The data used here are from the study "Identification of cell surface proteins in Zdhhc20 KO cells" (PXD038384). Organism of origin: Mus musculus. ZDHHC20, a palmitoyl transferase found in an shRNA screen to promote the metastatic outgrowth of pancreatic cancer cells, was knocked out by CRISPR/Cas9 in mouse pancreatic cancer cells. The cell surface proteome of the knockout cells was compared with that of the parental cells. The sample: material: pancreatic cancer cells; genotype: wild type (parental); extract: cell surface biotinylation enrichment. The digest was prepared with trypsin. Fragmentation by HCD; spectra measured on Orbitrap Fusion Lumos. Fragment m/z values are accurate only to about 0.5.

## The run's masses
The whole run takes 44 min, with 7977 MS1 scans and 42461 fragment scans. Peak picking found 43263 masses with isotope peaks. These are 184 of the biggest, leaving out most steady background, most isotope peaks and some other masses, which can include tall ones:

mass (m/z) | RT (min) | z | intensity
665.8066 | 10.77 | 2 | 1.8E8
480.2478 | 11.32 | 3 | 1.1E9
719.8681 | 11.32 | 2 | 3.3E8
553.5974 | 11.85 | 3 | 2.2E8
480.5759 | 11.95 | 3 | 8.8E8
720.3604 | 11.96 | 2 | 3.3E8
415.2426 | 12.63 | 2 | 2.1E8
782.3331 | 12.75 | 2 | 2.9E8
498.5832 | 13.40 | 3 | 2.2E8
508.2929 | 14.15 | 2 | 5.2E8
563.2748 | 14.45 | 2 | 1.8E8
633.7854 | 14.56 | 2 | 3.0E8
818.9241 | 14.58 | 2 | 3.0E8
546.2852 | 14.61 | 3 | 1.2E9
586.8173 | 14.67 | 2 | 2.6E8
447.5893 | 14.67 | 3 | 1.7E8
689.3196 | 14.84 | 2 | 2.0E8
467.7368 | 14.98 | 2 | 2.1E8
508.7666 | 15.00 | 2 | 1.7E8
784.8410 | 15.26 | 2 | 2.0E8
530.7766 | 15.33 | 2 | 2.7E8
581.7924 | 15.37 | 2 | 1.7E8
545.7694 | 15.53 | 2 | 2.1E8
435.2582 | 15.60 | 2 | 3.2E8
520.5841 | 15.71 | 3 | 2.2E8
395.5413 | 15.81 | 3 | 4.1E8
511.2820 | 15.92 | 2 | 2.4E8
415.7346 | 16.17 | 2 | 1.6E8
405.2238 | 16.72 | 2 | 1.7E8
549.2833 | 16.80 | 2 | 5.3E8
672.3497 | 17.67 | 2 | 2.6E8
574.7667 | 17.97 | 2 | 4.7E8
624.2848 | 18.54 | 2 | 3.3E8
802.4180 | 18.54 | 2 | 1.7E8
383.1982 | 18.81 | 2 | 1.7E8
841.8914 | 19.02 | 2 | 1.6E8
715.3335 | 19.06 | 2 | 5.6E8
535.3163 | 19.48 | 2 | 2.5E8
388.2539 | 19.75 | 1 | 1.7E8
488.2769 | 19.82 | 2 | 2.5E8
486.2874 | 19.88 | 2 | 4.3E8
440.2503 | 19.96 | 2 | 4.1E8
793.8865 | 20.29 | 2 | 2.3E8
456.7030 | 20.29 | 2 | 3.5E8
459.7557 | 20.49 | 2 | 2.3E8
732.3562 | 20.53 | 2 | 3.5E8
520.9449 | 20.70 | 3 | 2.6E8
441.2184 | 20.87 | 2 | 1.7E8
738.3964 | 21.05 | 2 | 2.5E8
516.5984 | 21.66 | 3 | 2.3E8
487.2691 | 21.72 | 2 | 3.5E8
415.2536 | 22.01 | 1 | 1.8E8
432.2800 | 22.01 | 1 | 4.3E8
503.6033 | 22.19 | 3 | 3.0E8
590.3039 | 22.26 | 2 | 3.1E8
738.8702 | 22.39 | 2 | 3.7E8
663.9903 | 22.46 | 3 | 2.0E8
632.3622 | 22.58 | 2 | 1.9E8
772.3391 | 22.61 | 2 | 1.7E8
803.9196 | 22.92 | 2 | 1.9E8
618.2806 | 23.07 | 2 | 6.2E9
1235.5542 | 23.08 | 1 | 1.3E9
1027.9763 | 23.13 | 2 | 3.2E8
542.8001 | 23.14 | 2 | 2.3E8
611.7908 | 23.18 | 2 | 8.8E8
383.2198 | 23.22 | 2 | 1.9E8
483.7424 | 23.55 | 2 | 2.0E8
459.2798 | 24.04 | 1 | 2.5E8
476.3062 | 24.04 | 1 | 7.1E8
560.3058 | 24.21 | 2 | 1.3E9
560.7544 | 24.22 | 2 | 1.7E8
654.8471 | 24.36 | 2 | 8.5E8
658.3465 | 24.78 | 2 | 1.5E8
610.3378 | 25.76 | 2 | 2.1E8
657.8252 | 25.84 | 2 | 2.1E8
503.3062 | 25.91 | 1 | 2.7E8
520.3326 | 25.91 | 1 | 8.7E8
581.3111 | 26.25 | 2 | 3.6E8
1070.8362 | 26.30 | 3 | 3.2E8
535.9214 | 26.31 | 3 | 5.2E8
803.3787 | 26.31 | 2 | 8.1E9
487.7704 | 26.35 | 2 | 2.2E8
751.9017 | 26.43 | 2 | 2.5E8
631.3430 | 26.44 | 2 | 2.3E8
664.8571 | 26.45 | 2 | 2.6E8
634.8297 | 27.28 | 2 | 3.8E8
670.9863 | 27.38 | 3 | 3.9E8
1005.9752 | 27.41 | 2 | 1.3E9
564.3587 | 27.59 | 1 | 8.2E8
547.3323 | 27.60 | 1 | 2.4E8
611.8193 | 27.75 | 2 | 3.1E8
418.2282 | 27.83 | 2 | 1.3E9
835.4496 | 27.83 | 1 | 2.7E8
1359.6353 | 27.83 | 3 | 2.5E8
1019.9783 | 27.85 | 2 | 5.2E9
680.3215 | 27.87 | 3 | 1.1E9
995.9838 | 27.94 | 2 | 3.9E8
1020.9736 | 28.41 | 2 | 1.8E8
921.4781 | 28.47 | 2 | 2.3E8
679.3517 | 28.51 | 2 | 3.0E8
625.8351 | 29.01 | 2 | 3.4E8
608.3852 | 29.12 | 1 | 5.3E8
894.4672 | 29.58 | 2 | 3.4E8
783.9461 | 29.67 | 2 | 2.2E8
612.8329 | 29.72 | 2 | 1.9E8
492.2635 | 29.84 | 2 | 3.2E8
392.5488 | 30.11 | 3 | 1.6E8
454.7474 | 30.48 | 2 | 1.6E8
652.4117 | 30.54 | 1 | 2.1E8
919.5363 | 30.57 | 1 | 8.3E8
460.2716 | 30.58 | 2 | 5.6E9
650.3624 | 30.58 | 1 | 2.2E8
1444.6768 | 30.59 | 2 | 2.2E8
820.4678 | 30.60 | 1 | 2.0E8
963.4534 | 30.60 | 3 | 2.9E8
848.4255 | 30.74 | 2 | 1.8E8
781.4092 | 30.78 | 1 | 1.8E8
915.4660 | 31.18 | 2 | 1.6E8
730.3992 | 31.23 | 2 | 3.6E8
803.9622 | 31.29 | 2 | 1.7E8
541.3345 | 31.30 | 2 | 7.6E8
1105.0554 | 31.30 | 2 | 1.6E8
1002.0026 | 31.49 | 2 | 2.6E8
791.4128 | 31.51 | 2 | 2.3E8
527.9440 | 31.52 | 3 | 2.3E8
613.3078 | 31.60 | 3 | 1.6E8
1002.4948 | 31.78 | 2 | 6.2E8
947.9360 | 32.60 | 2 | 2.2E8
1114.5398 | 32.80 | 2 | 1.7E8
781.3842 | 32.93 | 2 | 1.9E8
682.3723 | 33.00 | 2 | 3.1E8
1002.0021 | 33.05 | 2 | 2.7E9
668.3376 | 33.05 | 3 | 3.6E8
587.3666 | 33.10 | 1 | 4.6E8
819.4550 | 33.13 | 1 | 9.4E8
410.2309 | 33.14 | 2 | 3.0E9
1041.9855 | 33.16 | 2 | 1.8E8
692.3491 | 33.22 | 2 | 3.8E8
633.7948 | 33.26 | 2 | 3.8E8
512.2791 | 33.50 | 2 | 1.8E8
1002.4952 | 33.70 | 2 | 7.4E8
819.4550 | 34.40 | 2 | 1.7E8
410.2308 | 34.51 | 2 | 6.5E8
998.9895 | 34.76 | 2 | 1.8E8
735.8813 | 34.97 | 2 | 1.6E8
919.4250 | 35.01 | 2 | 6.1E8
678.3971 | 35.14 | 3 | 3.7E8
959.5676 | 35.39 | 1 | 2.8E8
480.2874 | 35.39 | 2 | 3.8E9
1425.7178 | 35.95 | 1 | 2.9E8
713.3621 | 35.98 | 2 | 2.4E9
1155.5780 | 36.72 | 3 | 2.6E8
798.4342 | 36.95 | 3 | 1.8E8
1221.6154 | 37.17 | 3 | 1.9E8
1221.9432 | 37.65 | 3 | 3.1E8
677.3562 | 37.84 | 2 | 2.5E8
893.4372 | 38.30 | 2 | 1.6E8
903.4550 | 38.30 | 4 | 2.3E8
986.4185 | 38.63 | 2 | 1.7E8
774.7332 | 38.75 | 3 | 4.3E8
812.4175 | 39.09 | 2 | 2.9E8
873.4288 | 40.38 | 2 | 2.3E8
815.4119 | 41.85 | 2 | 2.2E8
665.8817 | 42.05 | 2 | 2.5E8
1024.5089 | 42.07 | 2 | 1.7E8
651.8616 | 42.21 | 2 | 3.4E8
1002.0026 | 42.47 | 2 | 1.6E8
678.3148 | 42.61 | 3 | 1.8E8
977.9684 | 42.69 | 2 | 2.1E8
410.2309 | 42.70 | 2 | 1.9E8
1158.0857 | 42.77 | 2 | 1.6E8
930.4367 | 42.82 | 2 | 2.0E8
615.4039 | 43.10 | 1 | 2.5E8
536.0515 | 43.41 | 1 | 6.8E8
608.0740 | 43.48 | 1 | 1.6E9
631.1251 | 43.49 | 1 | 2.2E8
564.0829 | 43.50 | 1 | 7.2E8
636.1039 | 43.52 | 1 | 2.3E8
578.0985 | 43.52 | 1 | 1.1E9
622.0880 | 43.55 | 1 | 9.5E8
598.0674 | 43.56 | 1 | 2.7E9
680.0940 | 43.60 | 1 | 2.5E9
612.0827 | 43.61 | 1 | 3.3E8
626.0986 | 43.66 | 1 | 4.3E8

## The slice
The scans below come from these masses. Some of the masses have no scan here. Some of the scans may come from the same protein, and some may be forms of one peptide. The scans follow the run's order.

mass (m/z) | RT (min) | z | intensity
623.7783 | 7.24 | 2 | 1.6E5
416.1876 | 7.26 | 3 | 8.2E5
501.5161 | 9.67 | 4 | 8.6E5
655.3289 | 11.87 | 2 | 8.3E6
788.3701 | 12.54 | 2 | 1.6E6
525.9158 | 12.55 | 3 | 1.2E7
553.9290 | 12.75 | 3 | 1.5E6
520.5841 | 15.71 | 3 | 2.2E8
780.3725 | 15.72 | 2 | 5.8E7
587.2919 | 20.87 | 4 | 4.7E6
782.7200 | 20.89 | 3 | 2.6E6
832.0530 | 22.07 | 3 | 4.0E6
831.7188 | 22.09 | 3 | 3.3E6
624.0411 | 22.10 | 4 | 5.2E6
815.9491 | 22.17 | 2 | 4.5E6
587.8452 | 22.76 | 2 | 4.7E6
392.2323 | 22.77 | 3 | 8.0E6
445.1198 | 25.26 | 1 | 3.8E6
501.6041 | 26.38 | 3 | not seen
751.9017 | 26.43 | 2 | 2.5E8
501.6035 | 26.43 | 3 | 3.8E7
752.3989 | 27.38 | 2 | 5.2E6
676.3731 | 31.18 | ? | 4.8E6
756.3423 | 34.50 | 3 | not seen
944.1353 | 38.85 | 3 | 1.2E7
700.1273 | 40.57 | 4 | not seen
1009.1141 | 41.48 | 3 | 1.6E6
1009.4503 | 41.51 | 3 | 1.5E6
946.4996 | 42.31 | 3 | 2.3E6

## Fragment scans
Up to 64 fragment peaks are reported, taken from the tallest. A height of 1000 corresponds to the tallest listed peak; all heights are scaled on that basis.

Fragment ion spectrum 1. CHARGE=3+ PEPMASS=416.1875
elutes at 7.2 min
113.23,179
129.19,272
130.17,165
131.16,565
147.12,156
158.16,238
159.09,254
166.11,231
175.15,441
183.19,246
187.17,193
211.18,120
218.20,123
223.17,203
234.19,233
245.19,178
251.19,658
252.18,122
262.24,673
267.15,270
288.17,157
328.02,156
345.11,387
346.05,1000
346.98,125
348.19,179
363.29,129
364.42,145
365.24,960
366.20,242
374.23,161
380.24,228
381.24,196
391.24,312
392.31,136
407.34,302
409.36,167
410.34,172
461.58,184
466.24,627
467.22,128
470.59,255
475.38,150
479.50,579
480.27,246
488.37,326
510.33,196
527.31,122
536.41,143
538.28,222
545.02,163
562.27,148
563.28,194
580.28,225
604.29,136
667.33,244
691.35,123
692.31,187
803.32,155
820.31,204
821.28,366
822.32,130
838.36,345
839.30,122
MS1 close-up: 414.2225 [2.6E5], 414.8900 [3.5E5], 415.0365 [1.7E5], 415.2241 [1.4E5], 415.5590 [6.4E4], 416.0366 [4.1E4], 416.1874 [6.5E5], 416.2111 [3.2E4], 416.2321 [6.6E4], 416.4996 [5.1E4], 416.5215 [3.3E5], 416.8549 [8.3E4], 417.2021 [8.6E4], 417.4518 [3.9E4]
Rank 1: GTLHEENTCSR (99%)
What each peak is:
131.16: a2
158.16: y1-17
159.09: b2
175.15: y1
245.19: y2-17
262.24: y2
348.19: y3-17
365.24: y3
366.20: y3 13C
391.24: b7^2+ or b4-18
410.34: precursor-18^3+
466.24: y4
467.22: y4 13C
488.37: y8^2+
538.28: b5
545.02: y9^2+
563.28: y5-17
580.28: y5
667.33: b6
692.31: y6-17
838.36: y7
839.30: y7 13C

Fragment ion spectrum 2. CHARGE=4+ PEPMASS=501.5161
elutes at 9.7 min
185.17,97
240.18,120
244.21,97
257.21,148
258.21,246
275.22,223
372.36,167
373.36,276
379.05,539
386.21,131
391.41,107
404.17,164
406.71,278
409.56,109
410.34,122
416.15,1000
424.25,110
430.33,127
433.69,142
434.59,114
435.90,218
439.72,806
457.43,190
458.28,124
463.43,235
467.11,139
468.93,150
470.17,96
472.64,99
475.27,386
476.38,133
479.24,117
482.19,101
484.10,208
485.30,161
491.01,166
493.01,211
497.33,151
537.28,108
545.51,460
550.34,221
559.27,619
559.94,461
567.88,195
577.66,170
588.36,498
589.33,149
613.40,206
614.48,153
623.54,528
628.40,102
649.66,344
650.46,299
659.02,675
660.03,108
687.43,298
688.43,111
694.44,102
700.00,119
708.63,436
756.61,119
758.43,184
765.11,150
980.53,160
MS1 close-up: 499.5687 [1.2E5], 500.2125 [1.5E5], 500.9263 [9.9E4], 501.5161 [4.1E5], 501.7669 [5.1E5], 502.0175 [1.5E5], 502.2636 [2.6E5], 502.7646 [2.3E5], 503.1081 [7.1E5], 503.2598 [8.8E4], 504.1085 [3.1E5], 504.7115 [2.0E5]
Rank 1: SRQLQHTEHQAVLAEQK (99%)
What each peak is:
244.21: b2
257.21: y2-18
258.21: y2-17
275.22: y2
386.21: y3-18
404.17: y3
416.15: b10^3+
439.72: b11^3+
475.27: y4
476.38: y4 13C
491.01: b8^2+
497.33: precursor-18^4+
550.34: b9-18^2+
559.27: b9^2+
588.36: y5
589.33: y5 13C
613.40: b5
623.54: b10^2+
659.02: b11^2+
687.43: y6
688.43: y6 13C
708.63: b12^2+
758.43: y7
765.11: b13^2+
980.53: b8

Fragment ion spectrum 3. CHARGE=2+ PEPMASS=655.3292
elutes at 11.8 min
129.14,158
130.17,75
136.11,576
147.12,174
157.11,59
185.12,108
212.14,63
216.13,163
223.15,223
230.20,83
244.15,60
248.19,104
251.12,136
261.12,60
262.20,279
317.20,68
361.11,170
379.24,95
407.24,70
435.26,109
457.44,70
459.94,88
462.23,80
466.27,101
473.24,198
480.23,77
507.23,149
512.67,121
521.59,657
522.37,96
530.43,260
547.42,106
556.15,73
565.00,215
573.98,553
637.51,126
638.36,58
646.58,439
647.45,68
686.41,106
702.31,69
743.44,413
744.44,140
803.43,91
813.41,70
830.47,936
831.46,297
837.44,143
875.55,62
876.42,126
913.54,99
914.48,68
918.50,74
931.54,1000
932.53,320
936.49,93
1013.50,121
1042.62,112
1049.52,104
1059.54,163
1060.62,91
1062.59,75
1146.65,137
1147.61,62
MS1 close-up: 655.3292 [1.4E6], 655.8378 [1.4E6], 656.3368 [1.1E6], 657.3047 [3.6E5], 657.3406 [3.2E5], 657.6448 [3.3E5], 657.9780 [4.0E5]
Rank 1: YSQTSGGRPGATK (99%)
What each peak is:
129.14: y1-18
147.12: y1
223.15: a2
230.20: y2-18
248.19: y2
251.12: b2
361.11: b3-18
379.24: b3
457.44: y10-18^2+
462.23: b4-18
466.27: y10^2+
473.24: y5
480.23: b4
530.43: y11^2+
565.00: y12-18^2+
573.98: y12^2+
646.58: precursor-18^2+
686.41: y7
743.44: y8
744.44: y8 13C
813.41: y9-17
830.47: y9
831.46: y9 13C
837.44: b8
913.54: y10-18
931.54: y10
932.53: y10 13C
1059.54: y11
1060.62: y11 13C
1062.59: b11
1146.65: y12
1147.61: y12 13C

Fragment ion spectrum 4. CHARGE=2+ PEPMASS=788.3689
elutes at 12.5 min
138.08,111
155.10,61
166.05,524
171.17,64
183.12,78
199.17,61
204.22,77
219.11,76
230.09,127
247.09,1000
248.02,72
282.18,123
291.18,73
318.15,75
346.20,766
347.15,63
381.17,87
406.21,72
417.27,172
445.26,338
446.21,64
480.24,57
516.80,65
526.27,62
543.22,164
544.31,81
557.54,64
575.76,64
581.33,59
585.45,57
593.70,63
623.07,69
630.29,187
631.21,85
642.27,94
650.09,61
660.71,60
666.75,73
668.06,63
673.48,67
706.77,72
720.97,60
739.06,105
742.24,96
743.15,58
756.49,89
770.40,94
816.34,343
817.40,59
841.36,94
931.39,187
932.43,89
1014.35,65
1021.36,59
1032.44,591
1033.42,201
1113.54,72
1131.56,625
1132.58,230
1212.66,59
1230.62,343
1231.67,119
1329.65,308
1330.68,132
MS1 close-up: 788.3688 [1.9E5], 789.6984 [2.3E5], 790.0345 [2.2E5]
Rank 1: VM[Oxidation]VVVTDGESHDGSK (99%)
What each peak is:
219.11: a2
230.09: b2-17
247.09: b2
291.18: y3
318.15: a3
346.20: b3
406.21: y4
417.27: a4
445.26: b4
446.21: b4 13C
516.80: y10^2+
543.22: y5
544.31: b5
630.29: y6
631.21: y6 13C
739.06: y14^2+
742.24: y7-17 or b7-18
816.34: y8
817.40: b8
931.39: y9
932.43: y9 13C
1014.35: y10-18
1032.44: y10
1113.54: y11-18
1131.56: y11
1132.58: y11 13C
1212.66: y12-18
1230.62: y12
1231.67: y12 13C
1329.65: y13
1330.68: y13 13C

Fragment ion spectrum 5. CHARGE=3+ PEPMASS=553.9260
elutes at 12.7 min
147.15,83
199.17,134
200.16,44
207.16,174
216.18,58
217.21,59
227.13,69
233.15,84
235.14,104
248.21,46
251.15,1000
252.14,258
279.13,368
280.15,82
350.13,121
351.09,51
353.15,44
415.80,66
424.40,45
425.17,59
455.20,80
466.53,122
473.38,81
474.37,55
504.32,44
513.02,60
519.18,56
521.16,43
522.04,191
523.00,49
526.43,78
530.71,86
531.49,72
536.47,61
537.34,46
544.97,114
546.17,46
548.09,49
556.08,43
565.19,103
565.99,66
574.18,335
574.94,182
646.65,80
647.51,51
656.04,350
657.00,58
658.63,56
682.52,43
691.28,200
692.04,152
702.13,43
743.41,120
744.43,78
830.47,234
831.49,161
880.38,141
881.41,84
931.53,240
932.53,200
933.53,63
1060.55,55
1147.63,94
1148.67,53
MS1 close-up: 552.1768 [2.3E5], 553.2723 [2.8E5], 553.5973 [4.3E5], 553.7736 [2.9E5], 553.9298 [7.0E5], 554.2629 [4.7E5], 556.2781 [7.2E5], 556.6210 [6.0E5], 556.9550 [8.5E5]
Against scan 3, this peptide measures about 350.11 Da heavier. Recurring here: scan 3's y2, y5, y8, y9, y10, y10^2+, y11^2+ and y12^2+.
Rank 1: DYAYSQ[Deamidated]TSGGRPGATK (95%)
What each peak is:
147.15: y1
248.21: y2
251.15: a2
279.13: b2
350.13: b3
466.53: y10^2+
473.38: y5
522.04: y11-18^2+
530.71: y11^2+
574.18: y12^2+
656.04: y13^2+
691.28: y14^2+
743.41: y8
830.47: y9
831.49: y9 13C
931.53: y10
1060.55: y11
1147.63: y12
1148.67: y12 13C

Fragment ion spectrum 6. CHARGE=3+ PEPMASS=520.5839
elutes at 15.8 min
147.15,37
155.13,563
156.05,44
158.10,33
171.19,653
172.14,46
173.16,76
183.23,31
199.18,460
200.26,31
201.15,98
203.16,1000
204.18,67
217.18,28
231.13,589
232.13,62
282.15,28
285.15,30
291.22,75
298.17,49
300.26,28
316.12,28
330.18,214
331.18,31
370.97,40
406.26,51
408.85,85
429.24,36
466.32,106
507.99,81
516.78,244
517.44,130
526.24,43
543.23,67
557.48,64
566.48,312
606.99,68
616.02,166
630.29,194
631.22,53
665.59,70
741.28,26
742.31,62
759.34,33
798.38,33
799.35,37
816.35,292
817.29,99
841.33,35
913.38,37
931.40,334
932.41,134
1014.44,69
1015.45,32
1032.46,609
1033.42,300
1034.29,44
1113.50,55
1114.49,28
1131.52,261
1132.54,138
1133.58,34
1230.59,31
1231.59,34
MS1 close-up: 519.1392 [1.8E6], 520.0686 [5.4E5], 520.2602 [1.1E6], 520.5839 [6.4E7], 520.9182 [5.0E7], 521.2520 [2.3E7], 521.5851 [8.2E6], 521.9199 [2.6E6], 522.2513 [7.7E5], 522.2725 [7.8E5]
Compared with scan 4, the neutral mass is about 15.99 Da lighter. Shared peaks include that scan's y5, y6, y8, y9, y10, y10^2+, y11 and y12. Shifted by that mass: that scan's b2 to 231.13, b3 to 330.18, b4 to 429.24.
Rank 1: VMVVVTDGESHDGSK (99%)
What each peak is:
147.15: y1
203.16: a2
217.18: y2-17
231.13: b2
291.22: y3
330.18: b3
406.26: y4
408.85: y8^2+
429.24: b4
466.32: y9^2+
507.99: y10-18^2+
516.78: y10^2+
526.24: y5-17
543.23: y5
566.48: y11^2+
616.02: y12^2+
630.29: y6
631.22: y6 13C
665.59: y13^2+
742.31: y7-17
759.34: y7
798.38: y8-18
799.35: y8-17
816.35: y8
817.29: y8 13C
913.38: y9-18
931.40: y9
932.41: y9 13C
1014.44: y10-18
1032.46: y10
1033.42: y10 13C
1113.50: y11-18
1131.52: y11
1132.54: y11 13C
1230.59: y12

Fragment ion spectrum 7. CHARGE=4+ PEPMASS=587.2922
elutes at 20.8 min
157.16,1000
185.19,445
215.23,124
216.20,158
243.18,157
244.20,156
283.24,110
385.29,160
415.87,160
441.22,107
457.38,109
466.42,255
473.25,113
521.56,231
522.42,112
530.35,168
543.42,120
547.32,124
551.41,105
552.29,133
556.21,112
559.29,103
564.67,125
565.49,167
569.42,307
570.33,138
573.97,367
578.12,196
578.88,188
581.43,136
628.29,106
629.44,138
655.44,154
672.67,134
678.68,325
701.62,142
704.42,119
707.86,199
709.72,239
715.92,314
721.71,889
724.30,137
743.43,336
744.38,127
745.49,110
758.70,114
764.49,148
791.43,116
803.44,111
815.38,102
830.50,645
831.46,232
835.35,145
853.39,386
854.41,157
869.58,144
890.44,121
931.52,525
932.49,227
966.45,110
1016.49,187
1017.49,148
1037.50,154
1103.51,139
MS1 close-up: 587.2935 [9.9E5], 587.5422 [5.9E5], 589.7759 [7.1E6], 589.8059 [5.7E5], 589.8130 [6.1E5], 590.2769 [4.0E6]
Compared with scan 3, this peptide measures about 1036.50 Da heavier. The peaks in common include scan 3's y5, y8, y9, y10, y10^2+, y11^2+ and y12^2+.
Rank 1: AIEFARDYAYSQTSGGRPGATK (99%)
What each peak is:
157.16: a2
185.19: b2
415.87: y9^2+
466.42: y10^2+
473.25: y5
530.35: y11^2+
573.97: y12^2+
629.44: y6
655.44: y13^2+
678.68: y19^3+
721.71: y20^3+
743.43: y8
744.38: y8 13C
803.44: b7
830.50: y9
831.46: y9 13C
931.52: y10
932.49: y10 13C
966.45: b8
1037.50: b9

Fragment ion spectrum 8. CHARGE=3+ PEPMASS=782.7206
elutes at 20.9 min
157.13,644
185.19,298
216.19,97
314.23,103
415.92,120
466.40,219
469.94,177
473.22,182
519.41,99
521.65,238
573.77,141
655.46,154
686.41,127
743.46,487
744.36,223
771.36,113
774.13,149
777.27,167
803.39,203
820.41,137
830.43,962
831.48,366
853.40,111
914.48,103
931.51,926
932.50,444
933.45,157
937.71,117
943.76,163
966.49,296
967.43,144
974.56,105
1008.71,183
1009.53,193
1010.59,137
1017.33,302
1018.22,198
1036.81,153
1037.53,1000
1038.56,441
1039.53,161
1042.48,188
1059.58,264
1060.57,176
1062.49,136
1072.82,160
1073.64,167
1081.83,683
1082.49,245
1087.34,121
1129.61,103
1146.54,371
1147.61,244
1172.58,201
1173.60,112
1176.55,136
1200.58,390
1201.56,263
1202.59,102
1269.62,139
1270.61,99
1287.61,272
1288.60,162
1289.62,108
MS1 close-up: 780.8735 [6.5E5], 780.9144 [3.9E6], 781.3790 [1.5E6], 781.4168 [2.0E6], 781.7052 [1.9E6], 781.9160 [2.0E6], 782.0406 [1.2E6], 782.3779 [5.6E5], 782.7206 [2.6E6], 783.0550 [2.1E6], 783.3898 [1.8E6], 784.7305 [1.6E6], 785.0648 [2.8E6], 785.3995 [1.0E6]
Same neutral mass as scan 7, in a different charge state and at about the same time. The peaks in common include scan 7's y5, y8, y9, y9^2+, y10, y10^2+, y12^2+ and y13^2+.
Rank 1: AIEFARDYAYSQTSGGRPGATK (99%)
What each peak is:
157.13: a2
185.19: b2
314.23: b3
415.92: y9^2+
466.40: y10^2+
473.22: y5
519.41: b9^2+
573.77: y12^2+
655.46: y13^2+
686.41: y7
743.46: y8
744.36: y8 13C
803.39: b7
830.43: y9
831.48: y9 13C
914.48: y10-17
931.51: y10
932.50: y10 13C
937.71: b17^2+
943.76: y18^2+
966.49: b8
967.43: b8 13C
1009.53: a9
1017.33: y19^2+
1037.53: b9
1038.56: b9 13C
1059.58: y11
1060.57: y11 13C
1081.83: y20^2+
1146.54: y12
1147.61: y12 13C
1172.58: a10
1200.58: b10
1201.56: b10 13C
1269.62: b11-18
1270.61: b11-18 13C
1287.61: b11
1288.60: b11 13C

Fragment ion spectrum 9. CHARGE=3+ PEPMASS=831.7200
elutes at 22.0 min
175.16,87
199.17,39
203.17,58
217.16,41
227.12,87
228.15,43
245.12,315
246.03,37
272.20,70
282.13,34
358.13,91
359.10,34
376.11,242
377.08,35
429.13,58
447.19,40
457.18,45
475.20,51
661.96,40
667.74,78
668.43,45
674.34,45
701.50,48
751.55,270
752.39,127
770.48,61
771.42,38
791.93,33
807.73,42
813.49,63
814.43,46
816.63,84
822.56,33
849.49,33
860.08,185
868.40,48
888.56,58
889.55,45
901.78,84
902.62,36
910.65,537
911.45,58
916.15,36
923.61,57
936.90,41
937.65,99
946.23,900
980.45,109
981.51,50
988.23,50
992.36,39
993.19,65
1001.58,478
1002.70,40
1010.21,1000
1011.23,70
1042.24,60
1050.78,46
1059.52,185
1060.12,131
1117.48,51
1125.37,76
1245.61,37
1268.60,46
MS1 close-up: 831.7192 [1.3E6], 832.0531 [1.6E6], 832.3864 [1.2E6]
Rank 1: EDMVQATSETRQHGGDLTNTFR (99%)
What each peak is:
175.16: y1
217.16: a2
227.12: b2-18
245.12: b2
358.13: b3-18
376.11: b3
377.08: b3 13C
447.19: a4
457.18: b4-18
475.20: b4
674.34: b6
701.50: y12^2+
751.55: y6
752.39: y6 13C
816.63: y14^2+
849.49: y7-17
860.08: y15^2+
901.78: y16-18^2+ or y16-17^2+
910.65: y16^2+
923.61: y8
946.23: y17^2+
980.45: y9
981.51: y9 13C
1010.21: y18^2+
1059.52: y19^2+
1117.48: y10
1245.61: y11

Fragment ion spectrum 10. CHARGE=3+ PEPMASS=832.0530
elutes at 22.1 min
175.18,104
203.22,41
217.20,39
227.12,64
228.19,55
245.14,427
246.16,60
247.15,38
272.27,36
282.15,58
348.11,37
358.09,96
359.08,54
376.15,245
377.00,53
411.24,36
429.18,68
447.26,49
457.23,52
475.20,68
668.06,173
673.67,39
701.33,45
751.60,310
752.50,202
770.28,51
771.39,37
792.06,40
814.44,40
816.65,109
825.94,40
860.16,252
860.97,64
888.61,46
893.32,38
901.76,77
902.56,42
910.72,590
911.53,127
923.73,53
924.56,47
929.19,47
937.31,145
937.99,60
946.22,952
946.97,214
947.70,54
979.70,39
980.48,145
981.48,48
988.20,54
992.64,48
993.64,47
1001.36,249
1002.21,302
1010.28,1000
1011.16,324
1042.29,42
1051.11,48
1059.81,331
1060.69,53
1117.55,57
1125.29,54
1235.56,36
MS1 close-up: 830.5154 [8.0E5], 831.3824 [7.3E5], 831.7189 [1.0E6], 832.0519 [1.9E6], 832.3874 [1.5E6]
Rank 1: EDMVQATSETRQHGGDLTNTFR with an M+1 precursor (98%)
What each peak is:
175.18: y1
217.20: a2
227.12: b2-18
245.14: b2
348.11: a3
358.09: b3-18
376.15: b3
377.00: b3 13C
447.26: a4
457.23: b4-18
475.20: b4
668.06: y18-18^3+ or y18-17^3+
751.60: y6 or y13^2+
814.44: b15^2+
816.65: y14^2+
860.16: y15^2+
910.72: y16^2+
937.31: y17-18^2+ or y17-17^2+
946.22: y17^2+
980.48: y9
981.48: y9 13C
1001.36: y18-18^2+ or y18-17^2+
1010.28: y18^2+
1059.81: y19^2+
1117.55: y10
1125.29: y20^2+

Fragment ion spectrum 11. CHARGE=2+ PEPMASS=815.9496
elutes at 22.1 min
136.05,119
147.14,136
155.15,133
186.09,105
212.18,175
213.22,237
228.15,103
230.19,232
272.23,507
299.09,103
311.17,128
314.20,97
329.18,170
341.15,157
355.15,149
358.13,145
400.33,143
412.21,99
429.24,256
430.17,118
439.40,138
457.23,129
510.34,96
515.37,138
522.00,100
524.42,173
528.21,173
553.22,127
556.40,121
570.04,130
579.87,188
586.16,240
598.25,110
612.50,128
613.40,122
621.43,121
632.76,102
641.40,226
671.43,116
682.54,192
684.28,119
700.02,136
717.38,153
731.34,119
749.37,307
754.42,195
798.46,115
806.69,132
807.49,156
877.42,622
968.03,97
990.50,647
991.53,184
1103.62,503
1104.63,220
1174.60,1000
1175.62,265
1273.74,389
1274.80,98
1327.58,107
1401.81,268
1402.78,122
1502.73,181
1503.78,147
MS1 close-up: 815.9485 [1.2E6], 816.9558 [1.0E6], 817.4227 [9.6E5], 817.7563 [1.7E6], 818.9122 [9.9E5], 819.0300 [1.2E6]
Rank 1: KTQVALIQYANEPR (99%)
What each peak is:
136.05: Y immonium
212.18: b2-18
213.22: b2-17
230.19: b2
272.23: y2
341.15: b3-17
358.13: b3
429.24: a4
439.40: y7^2+ or b4-18
457.23: b4
510.34: b5-18
515.37: y4
528.21: b5
586.16: y5
641.40: b6
731.34: y6-18
749.37: y6
754.42: b7
877.42: y7
990.50: y8
991.53: y8 13C
1103.62: y9
1104.63: y9 13C
1174.60: y10
1175.62: y10 13C
1273.74: y11
1274.80: y11 13C
1401.81: y12
1402.78: y12 13C
1502.73: y13
1503.78: y13 13C

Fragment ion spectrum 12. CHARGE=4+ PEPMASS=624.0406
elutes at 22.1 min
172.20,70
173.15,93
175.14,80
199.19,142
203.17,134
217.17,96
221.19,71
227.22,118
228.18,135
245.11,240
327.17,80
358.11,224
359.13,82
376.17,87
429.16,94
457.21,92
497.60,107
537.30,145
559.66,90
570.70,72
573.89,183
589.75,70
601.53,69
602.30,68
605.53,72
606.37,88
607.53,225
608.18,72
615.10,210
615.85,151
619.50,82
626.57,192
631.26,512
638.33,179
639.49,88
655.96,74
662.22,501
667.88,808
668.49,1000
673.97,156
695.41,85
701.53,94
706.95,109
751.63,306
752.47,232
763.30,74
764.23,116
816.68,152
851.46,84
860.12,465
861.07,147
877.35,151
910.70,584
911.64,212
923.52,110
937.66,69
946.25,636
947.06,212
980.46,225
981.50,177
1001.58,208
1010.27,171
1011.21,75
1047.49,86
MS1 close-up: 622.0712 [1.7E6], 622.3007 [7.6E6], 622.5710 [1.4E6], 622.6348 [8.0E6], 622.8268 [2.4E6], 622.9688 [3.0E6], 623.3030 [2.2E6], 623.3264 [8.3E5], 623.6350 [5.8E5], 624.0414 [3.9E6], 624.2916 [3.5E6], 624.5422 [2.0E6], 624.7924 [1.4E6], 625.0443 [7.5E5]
Same neutral mass as scan 9, at another charge and at about the same time. Recurring here: scan 9's y8, y9, y12^2+, y14^2+, y15^2+, y16^2+, y17^2+ and y18^2+.
Rank 1: EDMVQATSETRQHGGDLTNTFR (99%)
What each peak is:
175.14: y1
217.17: a2
245.11: b2
358.11: b3-18
376.17: b3
457.21: b4-18
537.30: y4
573.89: y15^3+
631.26: y17^3+
638.33: y5
639.49: y5 13C
673.97: y18^3+
701.53: y12^2+
706.95: y19^3+
751.63: y13^2+ or y6
816.68: y14^2+
860.12: y15^2+
910.70: y16^2+
923.52: y8
946.25: y17^2+
980.46: y9
981.50: y9 13C
1010.27: y18^2+

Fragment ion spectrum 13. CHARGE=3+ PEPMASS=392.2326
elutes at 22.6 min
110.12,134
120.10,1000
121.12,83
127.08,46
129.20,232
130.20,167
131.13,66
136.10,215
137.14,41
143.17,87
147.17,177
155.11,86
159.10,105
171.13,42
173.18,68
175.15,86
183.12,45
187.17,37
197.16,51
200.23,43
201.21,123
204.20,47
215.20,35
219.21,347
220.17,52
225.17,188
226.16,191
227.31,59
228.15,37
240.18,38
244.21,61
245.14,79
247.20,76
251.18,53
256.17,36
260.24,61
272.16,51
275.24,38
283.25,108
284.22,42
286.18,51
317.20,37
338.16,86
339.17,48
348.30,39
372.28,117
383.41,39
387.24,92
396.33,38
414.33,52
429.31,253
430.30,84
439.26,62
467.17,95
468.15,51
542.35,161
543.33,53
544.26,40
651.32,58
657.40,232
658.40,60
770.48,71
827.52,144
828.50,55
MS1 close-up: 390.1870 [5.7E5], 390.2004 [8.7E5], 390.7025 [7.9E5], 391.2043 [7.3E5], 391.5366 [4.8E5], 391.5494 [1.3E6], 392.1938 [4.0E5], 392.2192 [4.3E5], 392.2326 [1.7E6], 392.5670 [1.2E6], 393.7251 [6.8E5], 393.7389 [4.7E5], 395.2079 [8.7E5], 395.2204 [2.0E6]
Rank 1: FVTGLDIGPKK (99%)
What each peak is:
120.10: F immonium
147.17: y1
215.20: y4^2+
219.21: a2
247.20: b2
275.24: y2
317.20: b6^2+
348.30: b3
372.28: y3
387.24: b4-18
414.33: y8^2+
429.31: y4
430.30: y4 13C
542.35: y5
543.33: y5 13C
657.40: y6
658.40: y6 13C
770.48: y7
827.52: y8
828.50: y8 13C

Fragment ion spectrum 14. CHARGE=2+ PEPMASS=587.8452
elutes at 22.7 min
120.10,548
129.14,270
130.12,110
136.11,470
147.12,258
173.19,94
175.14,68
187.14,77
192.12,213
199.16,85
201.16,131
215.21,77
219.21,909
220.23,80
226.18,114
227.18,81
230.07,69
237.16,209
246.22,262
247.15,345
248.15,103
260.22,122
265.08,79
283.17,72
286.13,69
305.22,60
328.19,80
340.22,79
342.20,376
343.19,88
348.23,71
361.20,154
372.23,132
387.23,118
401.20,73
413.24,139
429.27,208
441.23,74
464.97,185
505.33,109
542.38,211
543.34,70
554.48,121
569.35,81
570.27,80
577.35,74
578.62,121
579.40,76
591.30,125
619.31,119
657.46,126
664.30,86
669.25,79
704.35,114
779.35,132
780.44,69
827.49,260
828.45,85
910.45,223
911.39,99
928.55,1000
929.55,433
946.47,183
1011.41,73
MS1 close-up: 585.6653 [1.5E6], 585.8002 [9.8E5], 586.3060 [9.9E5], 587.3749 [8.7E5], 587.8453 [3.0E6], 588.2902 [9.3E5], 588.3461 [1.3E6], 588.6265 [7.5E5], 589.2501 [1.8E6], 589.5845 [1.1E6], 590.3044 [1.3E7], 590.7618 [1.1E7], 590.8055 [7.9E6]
The same neutral mass as scan 13, in a different charge state and at about the same time. Shared peaks include that scan's b2, b3, y1, y3, y4, y5, y6 and y8.
Rank 1: FVTGLDIGPKK (99%)
What each peak is:
129.14: y1-18
147.12: y1
219.21: a2
230.07: b2-17
247.15: b2
348.23: b3
372.23: y3
387.23: b4-18
429.27: y4
464.97: y9^2+
542.38: y5
543.34: y5 13C
657.46: y6
827.49: y8
828.45: y8 13C
928.55: y9
929.55: y9 13C
1011.41: b10-17

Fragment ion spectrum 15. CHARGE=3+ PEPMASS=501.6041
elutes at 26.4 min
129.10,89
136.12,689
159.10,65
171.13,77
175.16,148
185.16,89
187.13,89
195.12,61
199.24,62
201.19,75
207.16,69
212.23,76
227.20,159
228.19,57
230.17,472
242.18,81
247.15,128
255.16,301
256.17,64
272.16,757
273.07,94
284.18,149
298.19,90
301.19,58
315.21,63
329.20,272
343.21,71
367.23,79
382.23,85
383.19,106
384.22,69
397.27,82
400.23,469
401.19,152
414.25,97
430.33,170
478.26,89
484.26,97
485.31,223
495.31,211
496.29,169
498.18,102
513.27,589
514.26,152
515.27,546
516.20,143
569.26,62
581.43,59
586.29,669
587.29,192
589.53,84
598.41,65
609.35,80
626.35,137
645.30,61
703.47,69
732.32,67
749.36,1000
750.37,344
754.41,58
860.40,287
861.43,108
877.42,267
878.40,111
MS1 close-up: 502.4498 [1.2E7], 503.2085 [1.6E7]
Against scan 11, this peptide measures about 128.09 Da lighter. Shared peaks include that scan's y2, y4, y5, y6 and y7. Shifted by that mass: that scan's b3 to 230.17 (b2 here), b4 to 329.20 (b3 here), b5 to 400.23 (b4 here), b6 to 513.27 (b5 here), b7 to 626.35 (b6 here).
Rank 1: TQVALIQYANEPR (99%)
What each peak is:
136.12: Y immonium
175.16: y1
230.17: b2
255.16: y2-17
272.16: y2
301.19: a3
329.20: b3
382.23: b4-18
383.19: b4-17 or y3-18
400.23: b4
401.19: y3
430.33: y7-18^2+
485.31: a5
513.27: b5
514.26: b5 13C
515.27: y4
516.20: y4 13C
569.26: y5-17
586.29: y5
587.29: y5 13C
626.35: b6
732.32: y6-17
749.36: y6
750.37: y6 13C
754.41: b7
860.40: y7-17
861.43: y7-17 13C
877.42: y7
878.40: y7 13C

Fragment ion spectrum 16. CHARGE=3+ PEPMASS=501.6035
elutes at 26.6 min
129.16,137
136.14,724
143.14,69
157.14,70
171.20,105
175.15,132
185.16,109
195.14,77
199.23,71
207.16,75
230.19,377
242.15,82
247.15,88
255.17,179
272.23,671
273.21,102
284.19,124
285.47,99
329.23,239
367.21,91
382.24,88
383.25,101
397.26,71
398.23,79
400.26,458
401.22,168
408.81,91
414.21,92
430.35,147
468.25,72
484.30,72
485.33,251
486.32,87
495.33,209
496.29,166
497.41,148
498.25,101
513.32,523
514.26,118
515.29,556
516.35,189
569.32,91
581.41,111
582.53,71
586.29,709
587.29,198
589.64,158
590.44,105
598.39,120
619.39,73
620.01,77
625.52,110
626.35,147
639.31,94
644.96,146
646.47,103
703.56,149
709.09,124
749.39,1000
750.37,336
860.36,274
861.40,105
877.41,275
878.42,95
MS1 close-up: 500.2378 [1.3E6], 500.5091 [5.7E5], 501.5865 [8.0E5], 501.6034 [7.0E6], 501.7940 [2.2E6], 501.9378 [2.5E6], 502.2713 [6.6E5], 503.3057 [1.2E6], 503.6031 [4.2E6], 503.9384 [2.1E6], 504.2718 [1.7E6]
The same precursor as scan 15 and at about the same time. The peaks in common include that scan's b6, y1, y2, y3, y4, y5, y6 and y7.
Rank 1: TQVALIQYANEPR (99%)
What each peak is:
136.14: Y immonium
157.14: y1-18
175.15: y1
230.19: b2
255.17: y2-17
272.23: y2
329.23: b3
382.24: b4-18
383.25: b4-17 or y3-18
400.26: b4
401.22: y3
485.33: a5
513.32: b5
514.26: b5 13C
515.29: y4
516.35: y4 13C
569.32: y5-17
586.29: y5
587.29: y5 13C
626.35: b6
749.39: y6
750.37: y6 13C
877.41: y7
878.42: y7 13C

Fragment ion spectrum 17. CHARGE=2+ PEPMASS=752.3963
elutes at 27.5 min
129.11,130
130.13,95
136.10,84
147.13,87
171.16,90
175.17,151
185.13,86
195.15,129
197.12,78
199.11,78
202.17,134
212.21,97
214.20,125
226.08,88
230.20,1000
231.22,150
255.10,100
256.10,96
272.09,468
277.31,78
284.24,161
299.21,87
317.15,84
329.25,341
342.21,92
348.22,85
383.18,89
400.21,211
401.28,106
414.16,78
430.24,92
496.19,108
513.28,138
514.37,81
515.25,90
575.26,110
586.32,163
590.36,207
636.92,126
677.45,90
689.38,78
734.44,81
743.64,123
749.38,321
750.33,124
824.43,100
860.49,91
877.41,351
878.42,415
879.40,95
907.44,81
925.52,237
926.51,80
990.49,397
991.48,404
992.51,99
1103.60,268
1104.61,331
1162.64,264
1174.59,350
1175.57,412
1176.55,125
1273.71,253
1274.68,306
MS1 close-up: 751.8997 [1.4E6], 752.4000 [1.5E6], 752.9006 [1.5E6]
Against scan 15, the neutral mass is about 0.99 Da heavier. Shared peaks include that scan's b3, b4, b5, y1, y2, y4, y5 and y6.
Rank 1: TQVALIQ[Deamidated]YANEPR (90%); alternatively TQVALIQYANEPR with an M+1 precursor (5%)
The extra dalton could be deamidation or an isotope peak.
What each peak is, assuming the first:
136.10: Y immonium
175.17: y1
202.17: a2
212.21: b2-18
230.20: b2
272.09: y2
329.25: b3
383.18: b4-17 or y3-18
400.21: b4
496.19: b5-17 or y8^2+
513.28: b5
515.25: y4
586.32: y5
743.64: precursor-18^2+
749.38: y6
750.33: y6 13C
878.42: y7
879.40: y7 13C
991.48: y8
992.51: y8 13C
1103.60: b10
1104.61: y9
1175.57: y10
1176.55: y10 13C
1274.68: y11

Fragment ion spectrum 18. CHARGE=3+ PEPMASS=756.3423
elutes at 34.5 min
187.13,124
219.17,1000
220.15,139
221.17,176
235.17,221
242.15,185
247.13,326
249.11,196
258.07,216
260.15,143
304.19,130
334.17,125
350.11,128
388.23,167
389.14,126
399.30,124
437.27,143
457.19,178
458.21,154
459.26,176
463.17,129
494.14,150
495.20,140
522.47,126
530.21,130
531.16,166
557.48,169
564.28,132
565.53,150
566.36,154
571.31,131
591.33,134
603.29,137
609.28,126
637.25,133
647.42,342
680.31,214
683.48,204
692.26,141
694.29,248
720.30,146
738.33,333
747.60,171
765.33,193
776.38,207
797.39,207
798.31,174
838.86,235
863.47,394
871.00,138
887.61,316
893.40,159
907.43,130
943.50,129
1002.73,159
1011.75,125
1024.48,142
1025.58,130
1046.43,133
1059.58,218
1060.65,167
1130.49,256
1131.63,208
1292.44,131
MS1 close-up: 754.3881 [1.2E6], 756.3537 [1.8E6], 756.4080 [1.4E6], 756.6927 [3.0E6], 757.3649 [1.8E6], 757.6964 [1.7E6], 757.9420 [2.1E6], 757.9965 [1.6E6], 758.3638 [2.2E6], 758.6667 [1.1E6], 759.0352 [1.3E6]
Rank 1: NRDAPEGGFDAIMQATVCDEK (99%)
What each peak is:
399.30: b8^2+
457.19: b4
494.14: y4
530.21: b10^2+
694.29: y6
765.33: y7
797.39: b8
887.61: b17^2+
893.40: y8
1024.48: y9
1059.58: b10
1060.65: b10 13C
1130.49: b11
1131.63: b11 13C

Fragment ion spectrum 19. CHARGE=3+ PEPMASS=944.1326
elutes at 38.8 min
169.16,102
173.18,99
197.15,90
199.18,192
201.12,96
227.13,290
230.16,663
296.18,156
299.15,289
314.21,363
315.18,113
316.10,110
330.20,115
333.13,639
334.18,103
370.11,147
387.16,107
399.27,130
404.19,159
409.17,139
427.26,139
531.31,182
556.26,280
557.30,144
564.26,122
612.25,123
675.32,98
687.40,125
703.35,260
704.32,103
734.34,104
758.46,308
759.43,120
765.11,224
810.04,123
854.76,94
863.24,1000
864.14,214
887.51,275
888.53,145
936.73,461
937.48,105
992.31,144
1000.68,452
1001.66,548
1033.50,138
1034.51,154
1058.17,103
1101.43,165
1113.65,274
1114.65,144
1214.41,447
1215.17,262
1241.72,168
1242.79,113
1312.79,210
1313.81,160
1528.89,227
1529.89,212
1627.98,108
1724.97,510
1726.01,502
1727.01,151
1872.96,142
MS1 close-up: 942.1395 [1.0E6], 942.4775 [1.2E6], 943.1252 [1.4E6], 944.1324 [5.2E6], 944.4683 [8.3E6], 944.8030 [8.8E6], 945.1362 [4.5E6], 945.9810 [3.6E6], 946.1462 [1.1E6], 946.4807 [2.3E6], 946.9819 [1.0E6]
Rank 1: DNCAPESIEFPVSEAQILEARPLSSK (99%)
What each peak is:
230.16: b2
333.13: b3
387.16: b4-17
404.19: b4
531.31: y5
612.25: b6-18
687.40: y6
758.46: y7
759.43: y7 13C
765.11: y14^2+
810.04: y22^3+
863.24: y16^2+
887.51: y8
888.53: y8 13C
936.73: y17^2+
1000.68: y9
1101.43: y20^2+
1113.65: y10
1114.65: y10 13C
1214.41: y22^2+
1241.72: y11
1242.79: y11 13C
1312.79: y12
1313.81: y12 13C
1528.89: y14
1529.89: y14 13C
1627.98: y15
1724.97: y16
1726.01: y16 13C

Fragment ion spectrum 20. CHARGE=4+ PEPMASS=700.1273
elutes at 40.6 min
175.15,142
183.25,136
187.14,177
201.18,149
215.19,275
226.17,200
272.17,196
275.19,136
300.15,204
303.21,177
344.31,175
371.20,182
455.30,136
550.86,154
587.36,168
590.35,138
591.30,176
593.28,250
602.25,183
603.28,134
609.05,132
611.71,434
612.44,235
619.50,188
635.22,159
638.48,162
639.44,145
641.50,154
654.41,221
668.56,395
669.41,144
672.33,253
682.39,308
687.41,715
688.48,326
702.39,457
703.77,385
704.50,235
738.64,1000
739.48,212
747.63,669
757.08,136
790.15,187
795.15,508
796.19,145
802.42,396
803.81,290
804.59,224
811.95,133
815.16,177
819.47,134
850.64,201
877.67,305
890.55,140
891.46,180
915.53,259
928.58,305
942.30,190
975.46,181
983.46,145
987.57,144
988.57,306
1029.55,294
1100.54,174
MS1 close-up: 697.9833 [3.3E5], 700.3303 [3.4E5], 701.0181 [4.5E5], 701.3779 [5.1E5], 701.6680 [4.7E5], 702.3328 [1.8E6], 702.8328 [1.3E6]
Rank 1: YRLVAVPHGNDIASLFELDPTTLQK (99%)
What each peak is:
275.19: y2
303.21: b2-17
344.31: y6^2+
371.20: y3-17
590.35: y5
611.71: b11^2+
668.56: b12^2+
687.41: y6
688.48: y6 13C
702.39: b6
703.77: b13^2+
738.64: b14-18^2+
747.63: b14^2+
795.15: b15-18^2+
802.42: y7
803.81: b15^2+
877.67: b16^2+
915.53: y8
942.30: b17^2+
975.46: b9-18

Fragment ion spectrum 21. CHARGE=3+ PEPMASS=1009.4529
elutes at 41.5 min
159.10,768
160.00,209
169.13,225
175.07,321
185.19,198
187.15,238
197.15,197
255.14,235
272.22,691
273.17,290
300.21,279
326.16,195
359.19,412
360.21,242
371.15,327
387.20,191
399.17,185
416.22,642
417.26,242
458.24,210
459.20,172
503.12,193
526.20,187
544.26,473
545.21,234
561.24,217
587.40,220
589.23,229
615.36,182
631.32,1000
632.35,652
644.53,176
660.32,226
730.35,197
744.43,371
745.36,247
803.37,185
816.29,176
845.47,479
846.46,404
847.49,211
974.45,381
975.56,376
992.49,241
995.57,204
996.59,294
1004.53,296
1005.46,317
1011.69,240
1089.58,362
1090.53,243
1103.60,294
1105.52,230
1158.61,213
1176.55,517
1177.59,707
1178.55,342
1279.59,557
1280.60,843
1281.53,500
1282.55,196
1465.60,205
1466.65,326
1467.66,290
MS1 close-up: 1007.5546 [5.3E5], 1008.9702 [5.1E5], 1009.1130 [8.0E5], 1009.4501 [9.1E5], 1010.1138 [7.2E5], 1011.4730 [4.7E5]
Rank 1: GVNSCQQCLAVSPVCAWCSDETLSQGSPR with an M+1 precursor (98%)
What each peak is:
159.10: W immonium
175.07: y1
255.14: y2-17
272.22: y2
359.19: y3
399.17: y4-17
416.22: y4
417.26: y4 13C
526.20: y5-18
544.26: y5
561.24: a6
589.23: b6
631.32: y6
644.53: b13^2+
744.43: y7
803.37: b8-17
845.47: y8
974.45: y9
1004.53: b10
1011.69: y19^2+
1089.58: y10
1090.53: y10 13C
1103.60: b11 or y21^2+
1158.61: y11-18
1176.55: y11
1279.59: y12
1465.60: y13

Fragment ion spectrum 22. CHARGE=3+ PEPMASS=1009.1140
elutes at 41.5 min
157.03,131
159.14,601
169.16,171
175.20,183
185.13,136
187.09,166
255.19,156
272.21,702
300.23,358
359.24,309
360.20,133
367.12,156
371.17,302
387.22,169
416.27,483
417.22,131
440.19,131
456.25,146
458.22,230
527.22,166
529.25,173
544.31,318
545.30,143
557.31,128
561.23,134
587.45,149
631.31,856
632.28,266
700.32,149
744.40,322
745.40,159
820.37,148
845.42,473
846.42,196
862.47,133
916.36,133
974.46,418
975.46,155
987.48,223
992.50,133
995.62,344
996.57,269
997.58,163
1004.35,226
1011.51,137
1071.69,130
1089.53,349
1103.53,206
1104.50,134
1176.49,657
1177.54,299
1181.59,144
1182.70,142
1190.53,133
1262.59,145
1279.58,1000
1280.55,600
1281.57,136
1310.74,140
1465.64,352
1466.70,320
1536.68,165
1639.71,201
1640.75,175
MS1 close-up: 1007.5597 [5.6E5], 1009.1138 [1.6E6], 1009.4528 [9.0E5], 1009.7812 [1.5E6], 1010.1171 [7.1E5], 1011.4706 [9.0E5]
Rank 1: GVNSCQQCLAVSPVCAWCSDETLSQGSPR (99%)
What each peak is:
157.03: b2
159.14: W immonium
175.20: y1
255.19: y2-17
272.21: y2
359.24: y3
416.27: y4
417.22: y4 13C
527.22: y5-17
544.31: y5
545.30: y5 13C
561.23: a6
631.31: y6
632.28: y6 13C
700.32: b7-17
744.40: y7
820.37: b8 or y15^2+
845.42: y8
846.42: y8 13C
916.36: b9-17 or b18-18^2+
974.46: y9
975.46: y9 13C
987.48: b10-17
1004.35: b10
1011.51: y19^2+
1089.53: y10
1103.53: b11 or y21^2+
1176.49: y11
1177.54: y11 13C
1190.53: b12
1262.59: y12-17
1279.58: y12
1280.55: y12 13C
1465.64: y13
1466.70: y13 13C
1536.68: y14
1639.71: y15
1640.75: y15 13C

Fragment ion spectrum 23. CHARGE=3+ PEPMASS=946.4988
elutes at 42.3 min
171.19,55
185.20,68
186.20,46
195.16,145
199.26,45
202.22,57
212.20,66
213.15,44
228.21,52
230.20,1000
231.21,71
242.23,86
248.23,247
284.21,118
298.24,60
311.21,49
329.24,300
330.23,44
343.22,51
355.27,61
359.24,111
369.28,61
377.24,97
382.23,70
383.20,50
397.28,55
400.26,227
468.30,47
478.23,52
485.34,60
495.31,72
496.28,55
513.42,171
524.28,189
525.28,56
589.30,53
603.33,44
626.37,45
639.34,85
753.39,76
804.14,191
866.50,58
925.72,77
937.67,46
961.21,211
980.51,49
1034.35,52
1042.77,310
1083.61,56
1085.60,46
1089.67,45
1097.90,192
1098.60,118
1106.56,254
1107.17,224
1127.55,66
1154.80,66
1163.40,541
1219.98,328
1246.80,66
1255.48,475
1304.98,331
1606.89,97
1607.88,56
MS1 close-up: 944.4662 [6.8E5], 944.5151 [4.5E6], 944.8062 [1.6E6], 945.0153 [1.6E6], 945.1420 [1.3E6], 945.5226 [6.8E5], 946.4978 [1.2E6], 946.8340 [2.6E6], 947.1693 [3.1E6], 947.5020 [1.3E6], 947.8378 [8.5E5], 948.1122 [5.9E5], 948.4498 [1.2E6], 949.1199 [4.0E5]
Compared with scan 15, this peptide measures about 1334.68 Da heavier. Shared peaks include that scan's b2, b3, b4, b5 and b6. Moved by the same mass: scan 15's y2 to 1606.89 (y13 here).
Rank 1: TQVALIQYANEPRIIFNLNDFETK (99%)
What each peak is:
202.22: a2
212.20: b2-18
230.20: b2
248.23: y2
311.21: b3-18
329.24: b3
359.24: y3-18
377.24: y3
382.23: b4-18
400.26: b4
485.34: a5
495.31: b5-18
513.42: b5
524.28: y4
525.28: y4 13C
626.37: b6
639.34: y5
753.39: y6
804.14: y13^2+
866.50: y7
925.72: y15^2+
961.21: y16^2+
980.51: y8
1042.77: y17^2+
1085.60: b10-17
1097.90: y18-18^2+ or y18-17^2+
1106.56: y18^2+
1127.55: y9
1163.40: y19^2+
1219.98: y20^2+
1255.48: y21^2+
1304.98: y22^2+
1606.89: y13
1607.88: y13 13C

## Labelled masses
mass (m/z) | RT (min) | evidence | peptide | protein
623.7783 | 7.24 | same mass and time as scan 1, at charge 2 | GTLHEENTCSR | Itgb3
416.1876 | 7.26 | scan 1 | GTLHEENTCSR | Itgb3
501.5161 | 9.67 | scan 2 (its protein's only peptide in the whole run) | SRQLQHTEHQAVLAEQK | Abcc5 (rests on one peptide)
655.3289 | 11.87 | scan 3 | YSQTSGGRPGATK | Itga2
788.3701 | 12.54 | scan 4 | VM[Oxidation]VVVTDGESHDGSK | Itga2
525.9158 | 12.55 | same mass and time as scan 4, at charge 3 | VM[Oxidation]VVVTDGESHDGSK | Itga2
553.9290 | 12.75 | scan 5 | DYAYSQ[Deamidated]TSGGRPGATK | Itga2
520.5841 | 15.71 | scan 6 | VMVVVTDGESHDGSK | Itga2
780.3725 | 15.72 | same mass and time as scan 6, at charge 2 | VMVVVTDGESHDGSK | Itga2
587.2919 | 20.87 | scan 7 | AIEFARDYAYSQTSGGRPGATK | Itga2
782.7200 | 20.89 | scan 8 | AIEFARDYAYSQTSGGRPGATK | Itga2
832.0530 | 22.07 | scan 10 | EDMVQATSETRQHGGDLTNTFR with an M+1 precursor | Itga2
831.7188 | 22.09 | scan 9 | EDMVQATSETRQHGGDLTNTFR | Itga2
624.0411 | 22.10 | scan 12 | EDMVQATSETRQHGGDLTNTFR | Itga2
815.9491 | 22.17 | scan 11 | KTQVALIQYANEPR | Itga2
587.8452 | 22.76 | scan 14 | FVTGLDIGPKK | Itga2
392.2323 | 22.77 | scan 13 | FVTGLDIGPKK | Itga2
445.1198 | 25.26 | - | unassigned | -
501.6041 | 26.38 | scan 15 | TQVALIQYANEPR | Itga2
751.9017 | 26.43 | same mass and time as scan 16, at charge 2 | TQVALIQYANEPR | Itga2
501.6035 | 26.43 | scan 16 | TQVALIQYANEPR | Itga2
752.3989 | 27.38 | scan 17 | TQVALIQ[Deamidated]YANEPR | Itga2
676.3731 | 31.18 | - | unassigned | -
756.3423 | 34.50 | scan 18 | NRDAPEGGFDAIMQATVCDEK | Itgb3
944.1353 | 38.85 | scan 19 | DNCAPESIEFPVSEAQILEARPLSSK | Itgb3
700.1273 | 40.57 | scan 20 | YRLVAVPHGNDIASLFELDPTTLQK | Itpr3
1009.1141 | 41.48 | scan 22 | GVNSCQQCLAVSPVCAWCSDETLSQGSPR | Itgb3
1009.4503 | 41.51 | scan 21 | GVNSCQQCLAVSPVCAWCSDETLSQGSPR with an M+1 precursor | Itgb3
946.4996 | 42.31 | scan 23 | TQVALIQYANEPRIIFNLNDFETK | Itga2

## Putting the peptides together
- Scans 1, 18, 19, 21 and 22: 4 peptides of Integrin beta-3 (Itgb3, O54890). These scans cover residues 34-62, 72-97, 240-260 and 648-658 of its 787 residues.
- Scans 3, 4, 5, 6, 7, 8, 9, 10, 11, 12, 13, 14, 15, 16, 17 and 23: 9 peptides of Integrin alpha-2 (Itga2, Q62469). These scans cover residues 195-288 of its 1178 residues.